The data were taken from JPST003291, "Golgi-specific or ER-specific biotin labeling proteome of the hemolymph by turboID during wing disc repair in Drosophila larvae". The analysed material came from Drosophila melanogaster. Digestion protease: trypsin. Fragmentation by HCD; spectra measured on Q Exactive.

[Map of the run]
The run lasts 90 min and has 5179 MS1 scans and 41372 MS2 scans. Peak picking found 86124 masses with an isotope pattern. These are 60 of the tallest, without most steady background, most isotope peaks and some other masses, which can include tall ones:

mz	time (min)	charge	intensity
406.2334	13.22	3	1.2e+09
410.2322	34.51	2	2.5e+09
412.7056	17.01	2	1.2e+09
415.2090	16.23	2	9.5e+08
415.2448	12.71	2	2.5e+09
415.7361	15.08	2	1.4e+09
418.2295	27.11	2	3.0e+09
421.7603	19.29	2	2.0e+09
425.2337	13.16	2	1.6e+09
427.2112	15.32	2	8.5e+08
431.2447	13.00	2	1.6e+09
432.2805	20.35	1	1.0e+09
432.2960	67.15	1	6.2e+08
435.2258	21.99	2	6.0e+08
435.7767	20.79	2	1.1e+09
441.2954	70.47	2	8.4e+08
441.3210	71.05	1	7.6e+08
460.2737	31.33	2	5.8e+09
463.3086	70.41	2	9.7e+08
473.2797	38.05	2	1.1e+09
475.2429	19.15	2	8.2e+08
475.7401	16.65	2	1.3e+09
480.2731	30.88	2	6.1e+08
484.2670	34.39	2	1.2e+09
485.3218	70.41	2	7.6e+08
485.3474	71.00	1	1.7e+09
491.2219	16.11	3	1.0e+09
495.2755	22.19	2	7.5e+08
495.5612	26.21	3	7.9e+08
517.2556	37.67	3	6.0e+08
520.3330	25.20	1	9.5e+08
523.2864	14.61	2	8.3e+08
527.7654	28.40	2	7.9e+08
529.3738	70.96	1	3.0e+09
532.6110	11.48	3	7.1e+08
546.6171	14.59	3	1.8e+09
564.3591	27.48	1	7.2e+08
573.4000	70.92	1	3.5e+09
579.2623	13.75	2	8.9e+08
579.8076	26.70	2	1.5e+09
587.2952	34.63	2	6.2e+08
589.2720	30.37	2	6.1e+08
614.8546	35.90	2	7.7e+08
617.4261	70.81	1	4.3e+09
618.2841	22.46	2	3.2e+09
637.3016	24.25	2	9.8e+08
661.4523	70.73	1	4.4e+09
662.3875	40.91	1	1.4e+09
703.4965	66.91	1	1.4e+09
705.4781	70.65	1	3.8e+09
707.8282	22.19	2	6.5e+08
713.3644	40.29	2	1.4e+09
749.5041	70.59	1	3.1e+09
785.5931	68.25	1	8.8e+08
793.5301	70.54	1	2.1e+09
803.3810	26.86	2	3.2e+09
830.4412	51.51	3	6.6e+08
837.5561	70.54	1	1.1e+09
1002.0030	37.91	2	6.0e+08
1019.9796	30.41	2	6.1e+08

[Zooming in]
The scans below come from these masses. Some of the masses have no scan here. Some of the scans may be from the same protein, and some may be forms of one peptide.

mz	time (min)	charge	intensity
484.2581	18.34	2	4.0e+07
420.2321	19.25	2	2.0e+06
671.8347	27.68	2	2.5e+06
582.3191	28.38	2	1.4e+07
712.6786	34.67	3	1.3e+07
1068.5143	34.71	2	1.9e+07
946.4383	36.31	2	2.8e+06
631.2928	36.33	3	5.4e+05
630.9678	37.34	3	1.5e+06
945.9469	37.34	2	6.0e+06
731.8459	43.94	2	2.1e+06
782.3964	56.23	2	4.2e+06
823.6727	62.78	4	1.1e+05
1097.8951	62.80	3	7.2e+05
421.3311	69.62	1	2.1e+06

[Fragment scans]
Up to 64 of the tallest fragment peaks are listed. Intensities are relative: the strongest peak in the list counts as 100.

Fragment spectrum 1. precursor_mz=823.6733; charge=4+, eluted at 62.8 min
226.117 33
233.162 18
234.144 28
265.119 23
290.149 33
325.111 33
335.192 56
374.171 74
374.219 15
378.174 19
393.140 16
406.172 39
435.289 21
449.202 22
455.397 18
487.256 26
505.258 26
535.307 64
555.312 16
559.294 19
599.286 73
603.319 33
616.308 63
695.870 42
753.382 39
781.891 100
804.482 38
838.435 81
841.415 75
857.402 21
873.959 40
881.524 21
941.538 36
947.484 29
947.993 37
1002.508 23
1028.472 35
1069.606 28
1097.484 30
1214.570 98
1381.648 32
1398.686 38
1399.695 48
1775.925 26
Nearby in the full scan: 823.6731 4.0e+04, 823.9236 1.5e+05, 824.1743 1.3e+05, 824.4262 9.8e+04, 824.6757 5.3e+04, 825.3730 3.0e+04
Rank 1: AYGNPLPQPFEIAFALGDYSAQHAVVSITSK
Estimated probability: 99%
Protein: Apolipophorins (apolpp, Q9V496)
What each peak is: 234.144: y2 | 335.192: y3 | 535.307: y5 | 804.482: y8 | 941.538: y9 | 1069.606: y10 | 695.870: y13^2+ | 753.382: y14^2+ | 781.891: y15^2+ | 838.435: y16^2+ | 559.294: y16^3+ | 873.959: y17^2+ | 947.484: y18^2+ | 406.172: b4 | 616.308: b6 | 841.415: b8 | 1214.570: b11 | 1398.686: b13 | 599.286: b6-NH3 | 378.174: a4 | 226.117: PQ internal | 290.149: AFA internal | 374.171: PFE internal | 449.202: LGDY internal | 487.256: PFEI internal | 947.993: y18^2+ isotope | 1399.695: b13 isotope

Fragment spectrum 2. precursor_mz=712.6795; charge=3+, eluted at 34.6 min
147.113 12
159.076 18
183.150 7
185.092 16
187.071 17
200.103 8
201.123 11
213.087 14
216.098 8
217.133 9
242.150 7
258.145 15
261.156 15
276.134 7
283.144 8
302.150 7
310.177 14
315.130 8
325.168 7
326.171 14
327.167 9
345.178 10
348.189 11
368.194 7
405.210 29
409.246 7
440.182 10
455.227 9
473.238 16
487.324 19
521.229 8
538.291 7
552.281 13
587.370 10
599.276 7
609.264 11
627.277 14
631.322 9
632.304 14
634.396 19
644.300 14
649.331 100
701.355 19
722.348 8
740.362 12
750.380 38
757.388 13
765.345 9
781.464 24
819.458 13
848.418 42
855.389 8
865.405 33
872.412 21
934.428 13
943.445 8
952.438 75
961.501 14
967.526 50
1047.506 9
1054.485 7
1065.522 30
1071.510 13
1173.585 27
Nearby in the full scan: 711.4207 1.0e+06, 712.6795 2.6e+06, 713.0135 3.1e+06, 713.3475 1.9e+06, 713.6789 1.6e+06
Rank 1: SGLSQGNIDAQLSDTPFGSNK
Estimated probability: 99%
Protein: Apolipophorins (apolpp, Q9V496)
What each peak is: 147.113: y1 | 261.156: y2 | 348.189: y3 | 405.210: y4 | 552.281: y5 | 649.331: y6 | 325.168: y6^2+ | 750.380: y7 | 865.405: y8 | 952.438: y9 | 1065.522: y10 | 258.145: b3 | 345.178: b4 | 473.238: b5 | 644.300: b7 | 757.388: b8 | 872.412: b9 | 943.445: b10 | 1071.510: b11 | 631.322: y6-H2O | 632.304: y6-NH3 | 934.428: y9-H2O | 1047.506: y10-H2O | 327.167: b4-H2O | 455.227: b5-H2O | 627.277: b7-NH3 | 740.362: b8-NH3 | 855.389: b9-NH3 | 1054.485: b11-NH3 | 159.076: DA-CO internal | 187.071: DA internal | 200.103: AQ internal | 201.123: LS internal | 216.098: SQ internal | 242.150: QL internal | 302.150: PFG internal | 315.130: DAQ internal

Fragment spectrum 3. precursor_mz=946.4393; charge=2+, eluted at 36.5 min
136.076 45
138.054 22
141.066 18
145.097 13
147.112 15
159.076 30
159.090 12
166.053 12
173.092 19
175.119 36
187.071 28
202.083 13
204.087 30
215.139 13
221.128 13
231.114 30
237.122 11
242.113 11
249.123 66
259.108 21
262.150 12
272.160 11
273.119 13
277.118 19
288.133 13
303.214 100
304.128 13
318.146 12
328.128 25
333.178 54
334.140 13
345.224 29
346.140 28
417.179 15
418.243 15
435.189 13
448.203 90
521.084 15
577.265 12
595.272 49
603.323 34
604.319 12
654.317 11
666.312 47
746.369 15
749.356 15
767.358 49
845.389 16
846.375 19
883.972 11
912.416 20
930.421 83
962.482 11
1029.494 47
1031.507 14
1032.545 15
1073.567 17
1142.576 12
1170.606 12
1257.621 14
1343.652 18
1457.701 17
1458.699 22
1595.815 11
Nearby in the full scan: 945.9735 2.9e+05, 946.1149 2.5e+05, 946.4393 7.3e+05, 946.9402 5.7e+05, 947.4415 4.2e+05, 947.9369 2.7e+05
Rank 1: EFSANSNLVYTAFN[Deamidated]GEK
Estimated probability: 99%
Protein: Apolipophorins (apolpp, Q9V496)
What each peak is: 147.112: y1 | 333.178: y3 | 448.203: y4 | 595.272: y5 | 666.312: y6 | 767.358: y7 | 930.421: y8 | 1029.494: y9 | 1142.576: y10 | 1343.652: y12 | 1457.701: y13 | 277.118: b2 | 435.189: b4 | 577.265: y5-H2O | 749.356: y7-H2O | 912.416: y8-H2O | 259.108: b2-H2O | 346.140: b3-H2O | 417.179: b4-H2O | 845.389: b8-H2O | 846.375: b8-NH3 | 249.123: a2 | 141.066: SA-H2O internal | 145.097: TA-CO internal | 159.076: SA internal | 173.092: TA internal | 187.071: GE internal | 202.083: NS internal | 273.119: SAN internal | 334.140: AFN[Deamidated] internal | 136.076: Imm-Y | 1458.699: y13 isotope

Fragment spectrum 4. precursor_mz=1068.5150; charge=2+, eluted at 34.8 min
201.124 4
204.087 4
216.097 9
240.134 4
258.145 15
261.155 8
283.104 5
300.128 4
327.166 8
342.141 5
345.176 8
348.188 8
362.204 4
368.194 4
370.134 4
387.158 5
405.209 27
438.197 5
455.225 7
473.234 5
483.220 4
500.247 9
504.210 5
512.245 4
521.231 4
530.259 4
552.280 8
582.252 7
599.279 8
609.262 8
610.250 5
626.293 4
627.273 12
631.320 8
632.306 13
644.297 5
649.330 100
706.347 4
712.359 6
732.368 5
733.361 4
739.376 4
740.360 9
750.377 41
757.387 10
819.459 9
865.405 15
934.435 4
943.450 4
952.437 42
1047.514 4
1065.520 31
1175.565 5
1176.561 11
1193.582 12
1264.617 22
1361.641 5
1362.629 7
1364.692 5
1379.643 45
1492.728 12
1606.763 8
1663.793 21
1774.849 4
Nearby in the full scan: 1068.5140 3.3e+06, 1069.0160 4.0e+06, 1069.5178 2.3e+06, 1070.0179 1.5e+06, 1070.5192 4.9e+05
The same neutral mass as scan 2, at another charge and at about the same time. The peaks in common include that scan's y3, y4, y5, y6, y7, y8, y9 and y10.
Rank 1: SGLSQGNIDAQLSDTPFGSNK
Estimated probability: 99%
Protein: Apolipophorins (apolpp, Q9V496)
What each peak is: 261.155: y2 | 348.188: y3 | 405.209: y4 | 552.280: y5 | 649.330: y6 | 750.377: y7 | 865.405: y8 | 952.437: y9 | 1065.520: y10 | 1193.582: y11 | 1264.617: y12 | 1379.643: y13 | 1492.728: y14 | 1606.763: y15 | 1663.793: y16 | 258.145: b3 | 345.176: b4 | 473.234: b5 | 530.259: b6 | 644.297: b7 | 757.387: b8 | 943.450: b10 | 631.320: y6-H2O | 632.306: y6-NH3 | 732.368: y7-H2O | 934.435: y9-H2O | 1047.514: y10-H2O | 1175.565: y11-H2O | 1176.561: y11-NH3 | 1361.641: y13-H2O | 240.134: b3-H2O | 327.166: b4-H2O | 455.225: b5-H2O | 512.245: b6-H2O | 626.293: b7-H2O | 627.273: b7-NH3 | 739.376: b8-H2O | 740.360: b8-NH3 | 201.124: LS internal | 216.097: SQ internal | 300.128: QGN internal

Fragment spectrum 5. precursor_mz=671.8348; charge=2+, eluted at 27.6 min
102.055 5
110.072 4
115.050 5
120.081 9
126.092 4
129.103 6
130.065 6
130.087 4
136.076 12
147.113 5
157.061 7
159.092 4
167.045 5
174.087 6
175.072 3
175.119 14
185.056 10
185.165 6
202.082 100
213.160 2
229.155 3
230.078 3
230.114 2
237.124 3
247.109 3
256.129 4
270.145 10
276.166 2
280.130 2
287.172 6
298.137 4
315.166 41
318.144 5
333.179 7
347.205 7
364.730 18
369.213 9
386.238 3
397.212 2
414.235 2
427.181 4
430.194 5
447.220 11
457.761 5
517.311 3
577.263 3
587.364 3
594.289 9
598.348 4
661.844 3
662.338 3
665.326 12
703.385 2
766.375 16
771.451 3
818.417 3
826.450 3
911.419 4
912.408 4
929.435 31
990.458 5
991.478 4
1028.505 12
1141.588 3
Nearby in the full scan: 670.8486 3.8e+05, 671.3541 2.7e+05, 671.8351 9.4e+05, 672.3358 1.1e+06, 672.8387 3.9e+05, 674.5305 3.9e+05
Rank 1: SNLVYTAFNGEK
Estimated probability: 99%
Protein: Apolipophorins (apolpp, Q9V496)
What each peak is: 147.113: y1 | 333.179: y3 | 447.220: y4 | 594.289: y5 | 665.326: y6 | 766.375: y7 | 929.435: y8 | 1028.505: y9 | 1141.588: y10 | 202.082: b2 | 315.166: b3 | 414.235: b4 | 129.103: y1-H2O | 130.087: y1-NH3 | 430.194: y4-NH3 | 577.263: y5-NH3 | 911.419: y8-H2O | 912.408: y8-NH3 | 185.056: b2-NH3 | 298.137: b3-NH3 | 397.212: b4-NH3 | 174.087: a2 | 287.172: a3 | 386.238: a4 | 185.165: LV-CO internal | 213.160: LV internal | 102.055: Imm-E | 120.081: Imm-F | 136.076: Imm-Y

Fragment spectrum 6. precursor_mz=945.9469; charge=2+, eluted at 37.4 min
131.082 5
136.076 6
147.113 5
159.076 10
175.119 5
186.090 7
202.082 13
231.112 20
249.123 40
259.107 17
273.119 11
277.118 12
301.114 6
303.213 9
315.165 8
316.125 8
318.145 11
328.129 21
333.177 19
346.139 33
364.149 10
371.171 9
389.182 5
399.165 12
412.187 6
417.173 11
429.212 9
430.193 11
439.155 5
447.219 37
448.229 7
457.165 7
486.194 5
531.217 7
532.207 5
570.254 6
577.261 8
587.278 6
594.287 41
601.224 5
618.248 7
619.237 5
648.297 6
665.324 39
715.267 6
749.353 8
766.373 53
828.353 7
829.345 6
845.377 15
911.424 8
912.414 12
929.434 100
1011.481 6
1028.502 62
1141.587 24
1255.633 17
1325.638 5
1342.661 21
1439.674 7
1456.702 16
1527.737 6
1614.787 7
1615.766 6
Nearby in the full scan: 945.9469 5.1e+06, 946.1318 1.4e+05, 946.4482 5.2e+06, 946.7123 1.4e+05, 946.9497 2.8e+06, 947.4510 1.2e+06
Against scan 3, the neutral mass is about 0.98 Da lighter. Recurring here: that scan's b2, y1 and y3. Shifted by that mass: that scan's y4 to 447.219, y5 to 594.287, y6 to 665.324, y7 to 766.373, y8 to 929.434.
Rank 1: EFSANSNLVYTAFNGEK
Estimated probability: 99%
Protein: Apolipophorins (apolpp, Q9V496)
What each peak is: 147.113: y1 | 333.177: y3 | 447.219: y4 | 594.287: y5 | 665.324: y6 | 766.373: y7 | 929.434: y8 | 1028.502: y9 | 1141.587: y10 | 1255.633: y11 | 1342.661: y12 | 1456.702: y13 | 1527.737: y14 | 1614.787: y15 | 277.118: b2 | 364.149: b3 | 315.165: y3-H2O | 429.212: y4-H2O | 430.193: y4-NH3 | 577.261: y5-NH3 | 648.297: y6-NH3 | 911.424: y8-H2O | 912.414: y8-NH3 | 1011.481: y9-NH3 | 1325.638: y12-NH3 | 1439.674: y13-NH3 | 259.107: b2-H2O | 346.139: b3-H2O | 417.173: b4-H2O | 531.217: b5-H2O | 532.207: b5-NH3 | 618.248: b6-H2O | 619.237: b6-NH3 | 845.377: b8-H2O | 249.123: a2 | 131.082: SA-CO internal | 159.076: SA internal | 202.082: NS internal | 273.119: SAN internal | 301.114: NGE internal | 316.125: NSN internal | 136.076: Imm-Y

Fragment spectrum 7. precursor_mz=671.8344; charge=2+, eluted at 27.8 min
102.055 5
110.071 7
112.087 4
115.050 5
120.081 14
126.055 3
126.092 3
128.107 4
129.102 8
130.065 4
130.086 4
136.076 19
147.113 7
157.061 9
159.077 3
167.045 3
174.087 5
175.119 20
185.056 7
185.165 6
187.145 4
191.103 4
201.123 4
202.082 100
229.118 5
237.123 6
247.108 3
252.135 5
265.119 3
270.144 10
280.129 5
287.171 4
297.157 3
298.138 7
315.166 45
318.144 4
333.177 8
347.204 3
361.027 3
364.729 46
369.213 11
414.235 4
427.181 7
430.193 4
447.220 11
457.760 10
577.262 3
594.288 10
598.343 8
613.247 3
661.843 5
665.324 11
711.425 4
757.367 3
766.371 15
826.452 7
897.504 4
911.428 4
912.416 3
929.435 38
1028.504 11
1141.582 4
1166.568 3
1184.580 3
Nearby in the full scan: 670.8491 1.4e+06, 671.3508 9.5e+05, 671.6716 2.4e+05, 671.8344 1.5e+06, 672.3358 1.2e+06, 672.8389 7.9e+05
The same precursor as scan 5 and at about the same time. The peaks in common include that scan's y3, y4, y5, y6, y7, y8, y9 and y10.
Rank 1: SNLVYTAFNGEK
Estimated probability: 99%
Protein: Apolipophorins (apolpp, Q9V496)
What each peak is: 147.113: y1 | 333.177: y3 | 447.220: y4 | 594.288: y5 | 665.324: y6 | 766.371: y7 | 929.435: y8 | 1028.504: y9 | 1141.582: y10 | 202.082: b2 | 315.166: b3 | 414.235: b4 | 129.102: y1-H2O | 130.086: y1-NH3 | 430.193: y4-NH3 | 577.262: y5-NH3 | 911.428: y8-H2O | 912.416: y8-NH3 | 185.056: b2-NH3 | 297.157: b3-H2O | 298.138: b3-NH3 | 174.087: a2 | 287.171: a3 | 237.123: YT-CO internal | 247.108: YT-H2O internal | 265.119: YT internal | 102.055: Imm-E | 120.081: Imm-F | 136.076: Imm-Y

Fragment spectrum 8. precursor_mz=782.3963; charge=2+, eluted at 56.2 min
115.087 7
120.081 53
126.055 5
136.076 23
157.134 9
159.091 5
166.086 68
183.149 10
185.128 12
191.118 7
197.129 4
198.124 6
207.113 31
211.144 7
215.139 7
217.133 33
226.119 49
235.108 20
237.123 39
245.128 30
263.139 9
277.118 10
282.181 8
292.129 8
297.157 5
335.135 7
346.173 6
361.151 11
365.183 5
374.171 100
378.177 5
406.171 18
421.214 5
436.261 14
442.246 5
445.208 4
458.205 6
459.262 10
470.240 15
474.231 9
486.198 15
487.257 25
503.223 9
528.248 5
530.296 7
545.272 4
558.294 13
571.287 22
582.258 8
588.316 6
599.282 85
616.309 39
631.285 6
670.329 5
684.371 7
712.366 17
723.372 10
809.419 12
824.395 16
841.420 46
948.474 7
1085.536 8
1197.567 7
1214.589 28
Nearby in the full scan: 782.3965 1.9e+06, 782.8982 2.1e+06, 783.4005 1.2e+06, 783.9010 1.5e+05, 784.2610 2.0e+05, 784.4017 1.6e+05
Relative to scan 1, this peptide measures about 1727.89 Da lighter. Shared peaks include scan 1's b4, b6, b8 and b11.
Rank 1: AYGNPLPQPFEIAF
Estimated probability: 99%
Protein: Apolipophorins (apolpp, Q9V496)
What each peak is: 166.086: y1 | 237.123: y2 | 723.372: y6 | 948.474: y8 | 235.108: b2 | 292.129: b3 | 406.171: b4 | 503.223: b5 | 616.309: b6 | 841.420: b8 | 1085.536: b10 | 1214.589: b11 | 486.198: b5-NH3 | 599.282: b6-NH3 | 824.395: b8-NH3 | 1197.567: b11-NH3 | 207.113: a2 | 378.177: a4 | 588.316: a6 | 157.134: IA-CO internal | 183.149: PL-CO internal | 185.128: IA internal | 198.124: PQ-CO internal | 211.144: PL internal | 217.133: PF-CO internal | 226.119: PQ internal | 245.128: PF internal | 277.118: FE internal | 335.135: YGN internal | 374.171: PFE internal | 470.240: PQPF internal | 487.257: PFEI internal | 558.294: PFEIA internal | 712.366: PQPFEI internal | 120.081: Imm-F | 136.076: Imm-Y

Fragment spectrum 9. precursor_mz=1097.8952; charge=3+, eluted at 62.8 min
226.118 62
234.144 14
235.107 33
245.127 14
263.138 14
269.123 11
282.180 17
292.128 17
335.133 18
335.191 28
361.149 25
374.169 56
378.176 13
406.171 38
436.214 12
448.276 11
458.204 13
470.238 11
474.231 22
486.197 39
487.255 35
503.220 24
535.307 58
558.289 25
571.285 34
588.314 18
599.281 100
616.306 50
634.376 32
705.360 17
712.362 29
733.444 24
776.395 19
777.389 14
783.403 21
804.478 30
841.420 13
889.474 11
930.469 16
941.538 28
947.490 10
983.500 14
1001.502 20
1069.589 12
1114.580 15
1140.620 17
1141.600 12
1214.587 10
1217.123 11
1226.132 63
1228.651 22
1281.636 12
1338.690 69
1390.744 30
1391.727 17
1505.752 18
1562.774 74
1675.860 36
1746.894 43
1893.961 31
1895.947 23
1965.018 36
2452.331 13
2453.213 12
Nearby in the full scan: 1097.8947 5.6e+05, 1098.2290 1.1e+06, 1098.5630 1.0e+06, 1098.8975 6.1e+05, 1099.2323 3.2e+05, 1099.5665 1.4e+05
The same neutral mass as scan 1, at another charge and at about the same time. The peaks in common include scan 1's b11, y2, y3, y5, y8, y9, y10 and y18^2+.
Rank 1: AYGNPLPQPFEIAFALGDYSAQHAVVSITSK
Estimated probability: 99%
Protein: Apolipophorins (apolpp, Q9V496)
What each peak is: 234.144: y2 | 335.191: y3 | 448.276: y4 | 535.307: y5 | 634.376: y6 | 733.444: y7 | 804.478: y8 | 941.538: y9 | 1069.589: y10 | 1140.620: y11 | 1390.744: y13 | 1505.752: y14 | 1562.774: y15 | 1675.860: y16 | 1746.894: y17 | 1893.961: y18 | 947.490: y18^2+ | 1965.018: y19 | 1226.132: y23^2+ | 1338.690: y25^2+ | 235.107: b2 | 292.128: b3 | 406.171: b4 | 503.220: b5 | 616.306: b6 | 841.420: b8 | 1214.587: b11 | 1217.123: y23-H2O^2+ | 1281.636: y24-NH3^2+ | 486.197: b5-NH3 | 599.281: b6-NH3 | 378.176: a4 | 588.314: a6 | 226.118: PQ internal | 245.127: PF internal | 269.123: GNP internal | 335.133: YGN internal | 374.169: PFE internal | 470.238: PQPF internal | 487.255: PFEI internal | 558.289: PFEIA internal | 705.360: PFEIAF internal | 712.362: PQPFEI internal

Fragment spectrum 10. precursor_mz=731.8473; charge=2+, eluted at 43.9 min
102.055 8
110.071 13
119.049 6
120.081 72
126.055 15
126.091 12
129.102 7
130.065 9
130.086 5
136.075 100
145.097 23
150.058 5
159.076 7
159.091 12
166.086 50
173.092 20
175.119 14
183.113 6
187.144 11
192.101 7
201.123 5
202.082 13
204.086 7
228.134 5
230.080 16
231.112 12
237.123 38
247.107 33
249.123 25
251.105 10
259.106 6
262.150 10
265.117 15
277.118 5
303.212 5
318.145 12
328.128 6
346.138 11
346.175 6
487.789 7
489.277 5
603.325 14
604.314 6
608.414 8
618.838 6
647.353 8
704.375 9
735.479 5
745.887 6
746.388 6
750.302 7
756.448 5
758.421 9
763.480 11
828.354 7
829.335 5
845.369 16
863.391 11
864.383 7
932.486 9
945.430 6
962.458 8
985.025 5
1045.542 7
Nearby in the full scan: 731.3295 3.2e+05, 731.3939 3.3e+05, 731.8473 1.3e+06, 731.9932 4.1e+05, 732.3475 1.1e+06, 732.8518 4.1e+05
Compared with scan 6, the neutral mass is about 428.20 Da lighter. Recurring here: scan 6's b2. Shifted by that mass: that scan's y5 to 166.086 (y1 here), y6 to 237.123 (y2 here).
Rank 1: EFSANSNLVYTAF
Estimated probability: 99%
Protein: Apolipophorins (apolpp, Q9V496)
What each peak is: 166.086: y1 | 237.123: y2 | 277.118: b2 | 750.302: b7 | 863.391: b8 | 962.458: b9 | 259.106: b2-H2O | 346.138: b3-H2O | 845.369: b8-H2O | 945.430: b9-NH3 | 102.055: a1 | 249.123: a2 | 145.097: TA-CO internal | 159.076: SA internal | 173.092: TA internal | 202.082: NS internal | 228.134: NL internal | 247.107: YT-H2O internal | 265.117: YT internal | 120.081: Imm-F | 136.075: Imm-Y

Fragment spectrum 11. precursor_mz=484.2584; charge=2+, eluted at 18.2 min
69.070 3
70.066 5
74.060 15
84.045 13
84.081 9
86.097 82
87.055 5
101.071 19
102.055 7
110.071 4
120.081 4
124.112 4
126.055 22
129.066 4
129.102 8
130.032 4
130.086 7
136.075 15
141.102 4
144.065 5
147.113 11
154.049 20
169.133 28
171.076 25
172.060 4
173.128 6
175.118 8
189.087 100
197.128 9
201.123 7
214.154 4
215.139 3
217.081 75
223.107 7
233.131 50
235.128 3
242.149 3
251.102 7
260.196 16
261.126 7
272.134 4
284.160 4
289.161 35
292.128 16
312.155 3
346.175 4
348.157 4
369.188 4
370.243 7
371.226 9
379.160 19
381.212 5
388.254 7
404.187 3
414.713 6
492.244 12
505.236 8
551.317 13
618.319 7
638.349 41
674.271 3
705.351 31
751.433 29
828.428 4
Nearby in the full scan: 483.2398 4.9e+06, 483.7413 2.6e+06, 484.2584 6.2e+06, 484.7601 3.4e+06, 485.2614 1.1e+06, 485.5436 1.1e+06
Rank 1: SEISYQIK
Estimated probability: 99%
Protein: Apolipophorins (apolpp, Q9V496)
What each peak is: 147.113: y1 | 260.196: y2 | 388.254: y3 | 551.317: y4 | 638.349: y5 | 751.433: y6 | 217.081: b2 | 129.102: y1-H2O | 130.086: y1-NH3 | 370.243: y3-H2O | 371.226: y3-NH3 | 312.155: b3-H2O | 189.087: a2 | 173.128: IS-CO internal | 201.123: IS internal | 214.154: QI-CO internal | 223.107: SY-CO internal | 242.149: QI internal | 251.102: SY internal | 292.128: YQ internal | 379.160: SYQ internal | 492.244: ISYQ internal | 84.045: Imm-E-H2O | 84.081: Imm-K-NH3 | 86.097: Imm-L/I | 101.071: Imm-Q | 102.055: Imm-E | 136.075: Imm-Y
Probably mixed in: M[Oxidation]ISLTDNR [z=2] - 175.118: y1 | 261.126: b2 | 289.161: y2 | 348.157: b3 | 404.187: y3 | 505.236: y4 | 618.319: y5 | 705.351: y6

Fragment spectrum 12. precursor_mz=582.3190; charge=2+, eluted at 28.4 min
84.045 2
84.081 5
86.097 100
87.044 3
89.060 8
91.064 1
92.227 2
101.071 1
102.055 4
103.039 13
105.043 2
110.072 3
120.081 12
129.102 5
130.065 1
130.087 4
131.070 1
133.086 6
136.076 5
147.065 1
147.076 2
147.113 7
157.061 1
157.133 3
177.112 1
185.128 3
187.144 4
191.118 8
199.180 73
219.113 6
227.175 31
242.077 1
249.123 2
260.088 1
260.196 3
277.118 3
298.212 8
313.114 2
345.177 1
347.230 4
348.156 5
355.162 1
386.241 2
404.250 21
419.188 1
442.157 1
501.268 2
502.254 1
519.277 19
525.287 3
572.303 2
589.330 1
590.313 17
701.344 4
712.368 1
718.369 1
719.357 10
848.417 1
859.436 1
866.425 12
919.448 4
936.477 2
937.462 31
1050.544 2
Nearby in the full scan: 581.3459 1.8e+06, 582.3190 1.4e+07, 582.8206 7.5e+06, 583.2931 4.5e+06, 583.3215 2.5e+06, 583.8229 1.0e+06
Rank 1: IIAFEAN[Deamidated]GSLK
Estimated probability: 99%
Protein: Apolipophorins (apolpp, Q9V496)
What each peak is: 147.113: y1 | 260.196: y2 | 347.230: y3 | 404.250: y4 | 519.277: y5 | 590.313: y6 | 719.357: y7 | 866.425: y8 | 937.462: y9 | 1050.544: y10 | 227.175: b2 | 298.212: b3 | 129.102: y1-H2O | 130.087: y1-NH3 | 386.241: y4-H2O | 501.268: y5-H2O | 502.254: y5-NH3 | 572.303: y6-H2O | 701.344: y7-H2O | 848.417: y8-H2O | 919.448: y9-H2O | 199.180: a2 | 157.133: IA-CO internal | 185.128: IA internal | 191.118: AF-CO internal | 219.113: AF internal | 242.077: N[Deamidated]GS-H2O internal | 249.123: FE-CO internal | 260.088: N[Deamidated]GS internal | 277.118: FE internal | 348.156: AFE internal | 84.045: Imm-E-H2O | 84.081: Imm-K-NH3 | 86.097: Imm-L/I | 102.055: Imm-E | 120.081: Imm-F

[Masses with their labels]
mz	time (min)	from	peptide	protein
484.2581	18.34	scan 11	SEISYQIK	apolpp
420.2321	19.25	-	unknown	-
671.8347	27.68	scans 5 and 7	SNLVYTAFNGEK	apolpp
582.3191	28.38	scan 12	IIAFEAN[Deamidated]GSLK	apolpp
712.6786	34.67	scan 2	SGLSQGNIDAQLSDTPFGSNK	apolpp
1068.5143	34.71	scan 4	SGLSQGNIDAQLSDTPFGSNK	apolpp
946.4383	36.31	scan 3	EFSANSNLVYTAFN[Deamidated]GEK	apolpp
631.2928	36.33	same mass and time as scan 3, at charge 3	EFSANSNLVYTAFN[Deamidated]GEK	apolpp
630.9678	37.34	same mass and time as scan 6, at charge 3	EFSANSNLVYTAFNGEK	apolpp
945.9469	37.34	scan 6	EFSANSNLVYTAFNGEK	apolpp
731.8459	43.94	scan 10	EFSANSNLVYTAF	apolpp
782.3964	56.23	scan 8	AYGNPLPQPFEIAF	apolpp
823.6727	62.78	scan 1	AYGNPLPQPFEIAFALGDYSAQHAVVSITSK	apolpp
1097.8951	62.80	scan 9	AYGNPLPQPFEIAFALGDYSAQHAVVSITSK	apolpp
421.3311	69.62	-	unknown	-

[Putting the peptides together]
- Scans 1, 2, 3, 4, 5, 6, 7, 8, 9, 10, 11 and 12: 8 peptides of Apolipophorins (apolpp, Q9V496). These scans cover residues 1508-1518, 1555-1575, 1594-1618 and 1634-1664 of its 3351 residues.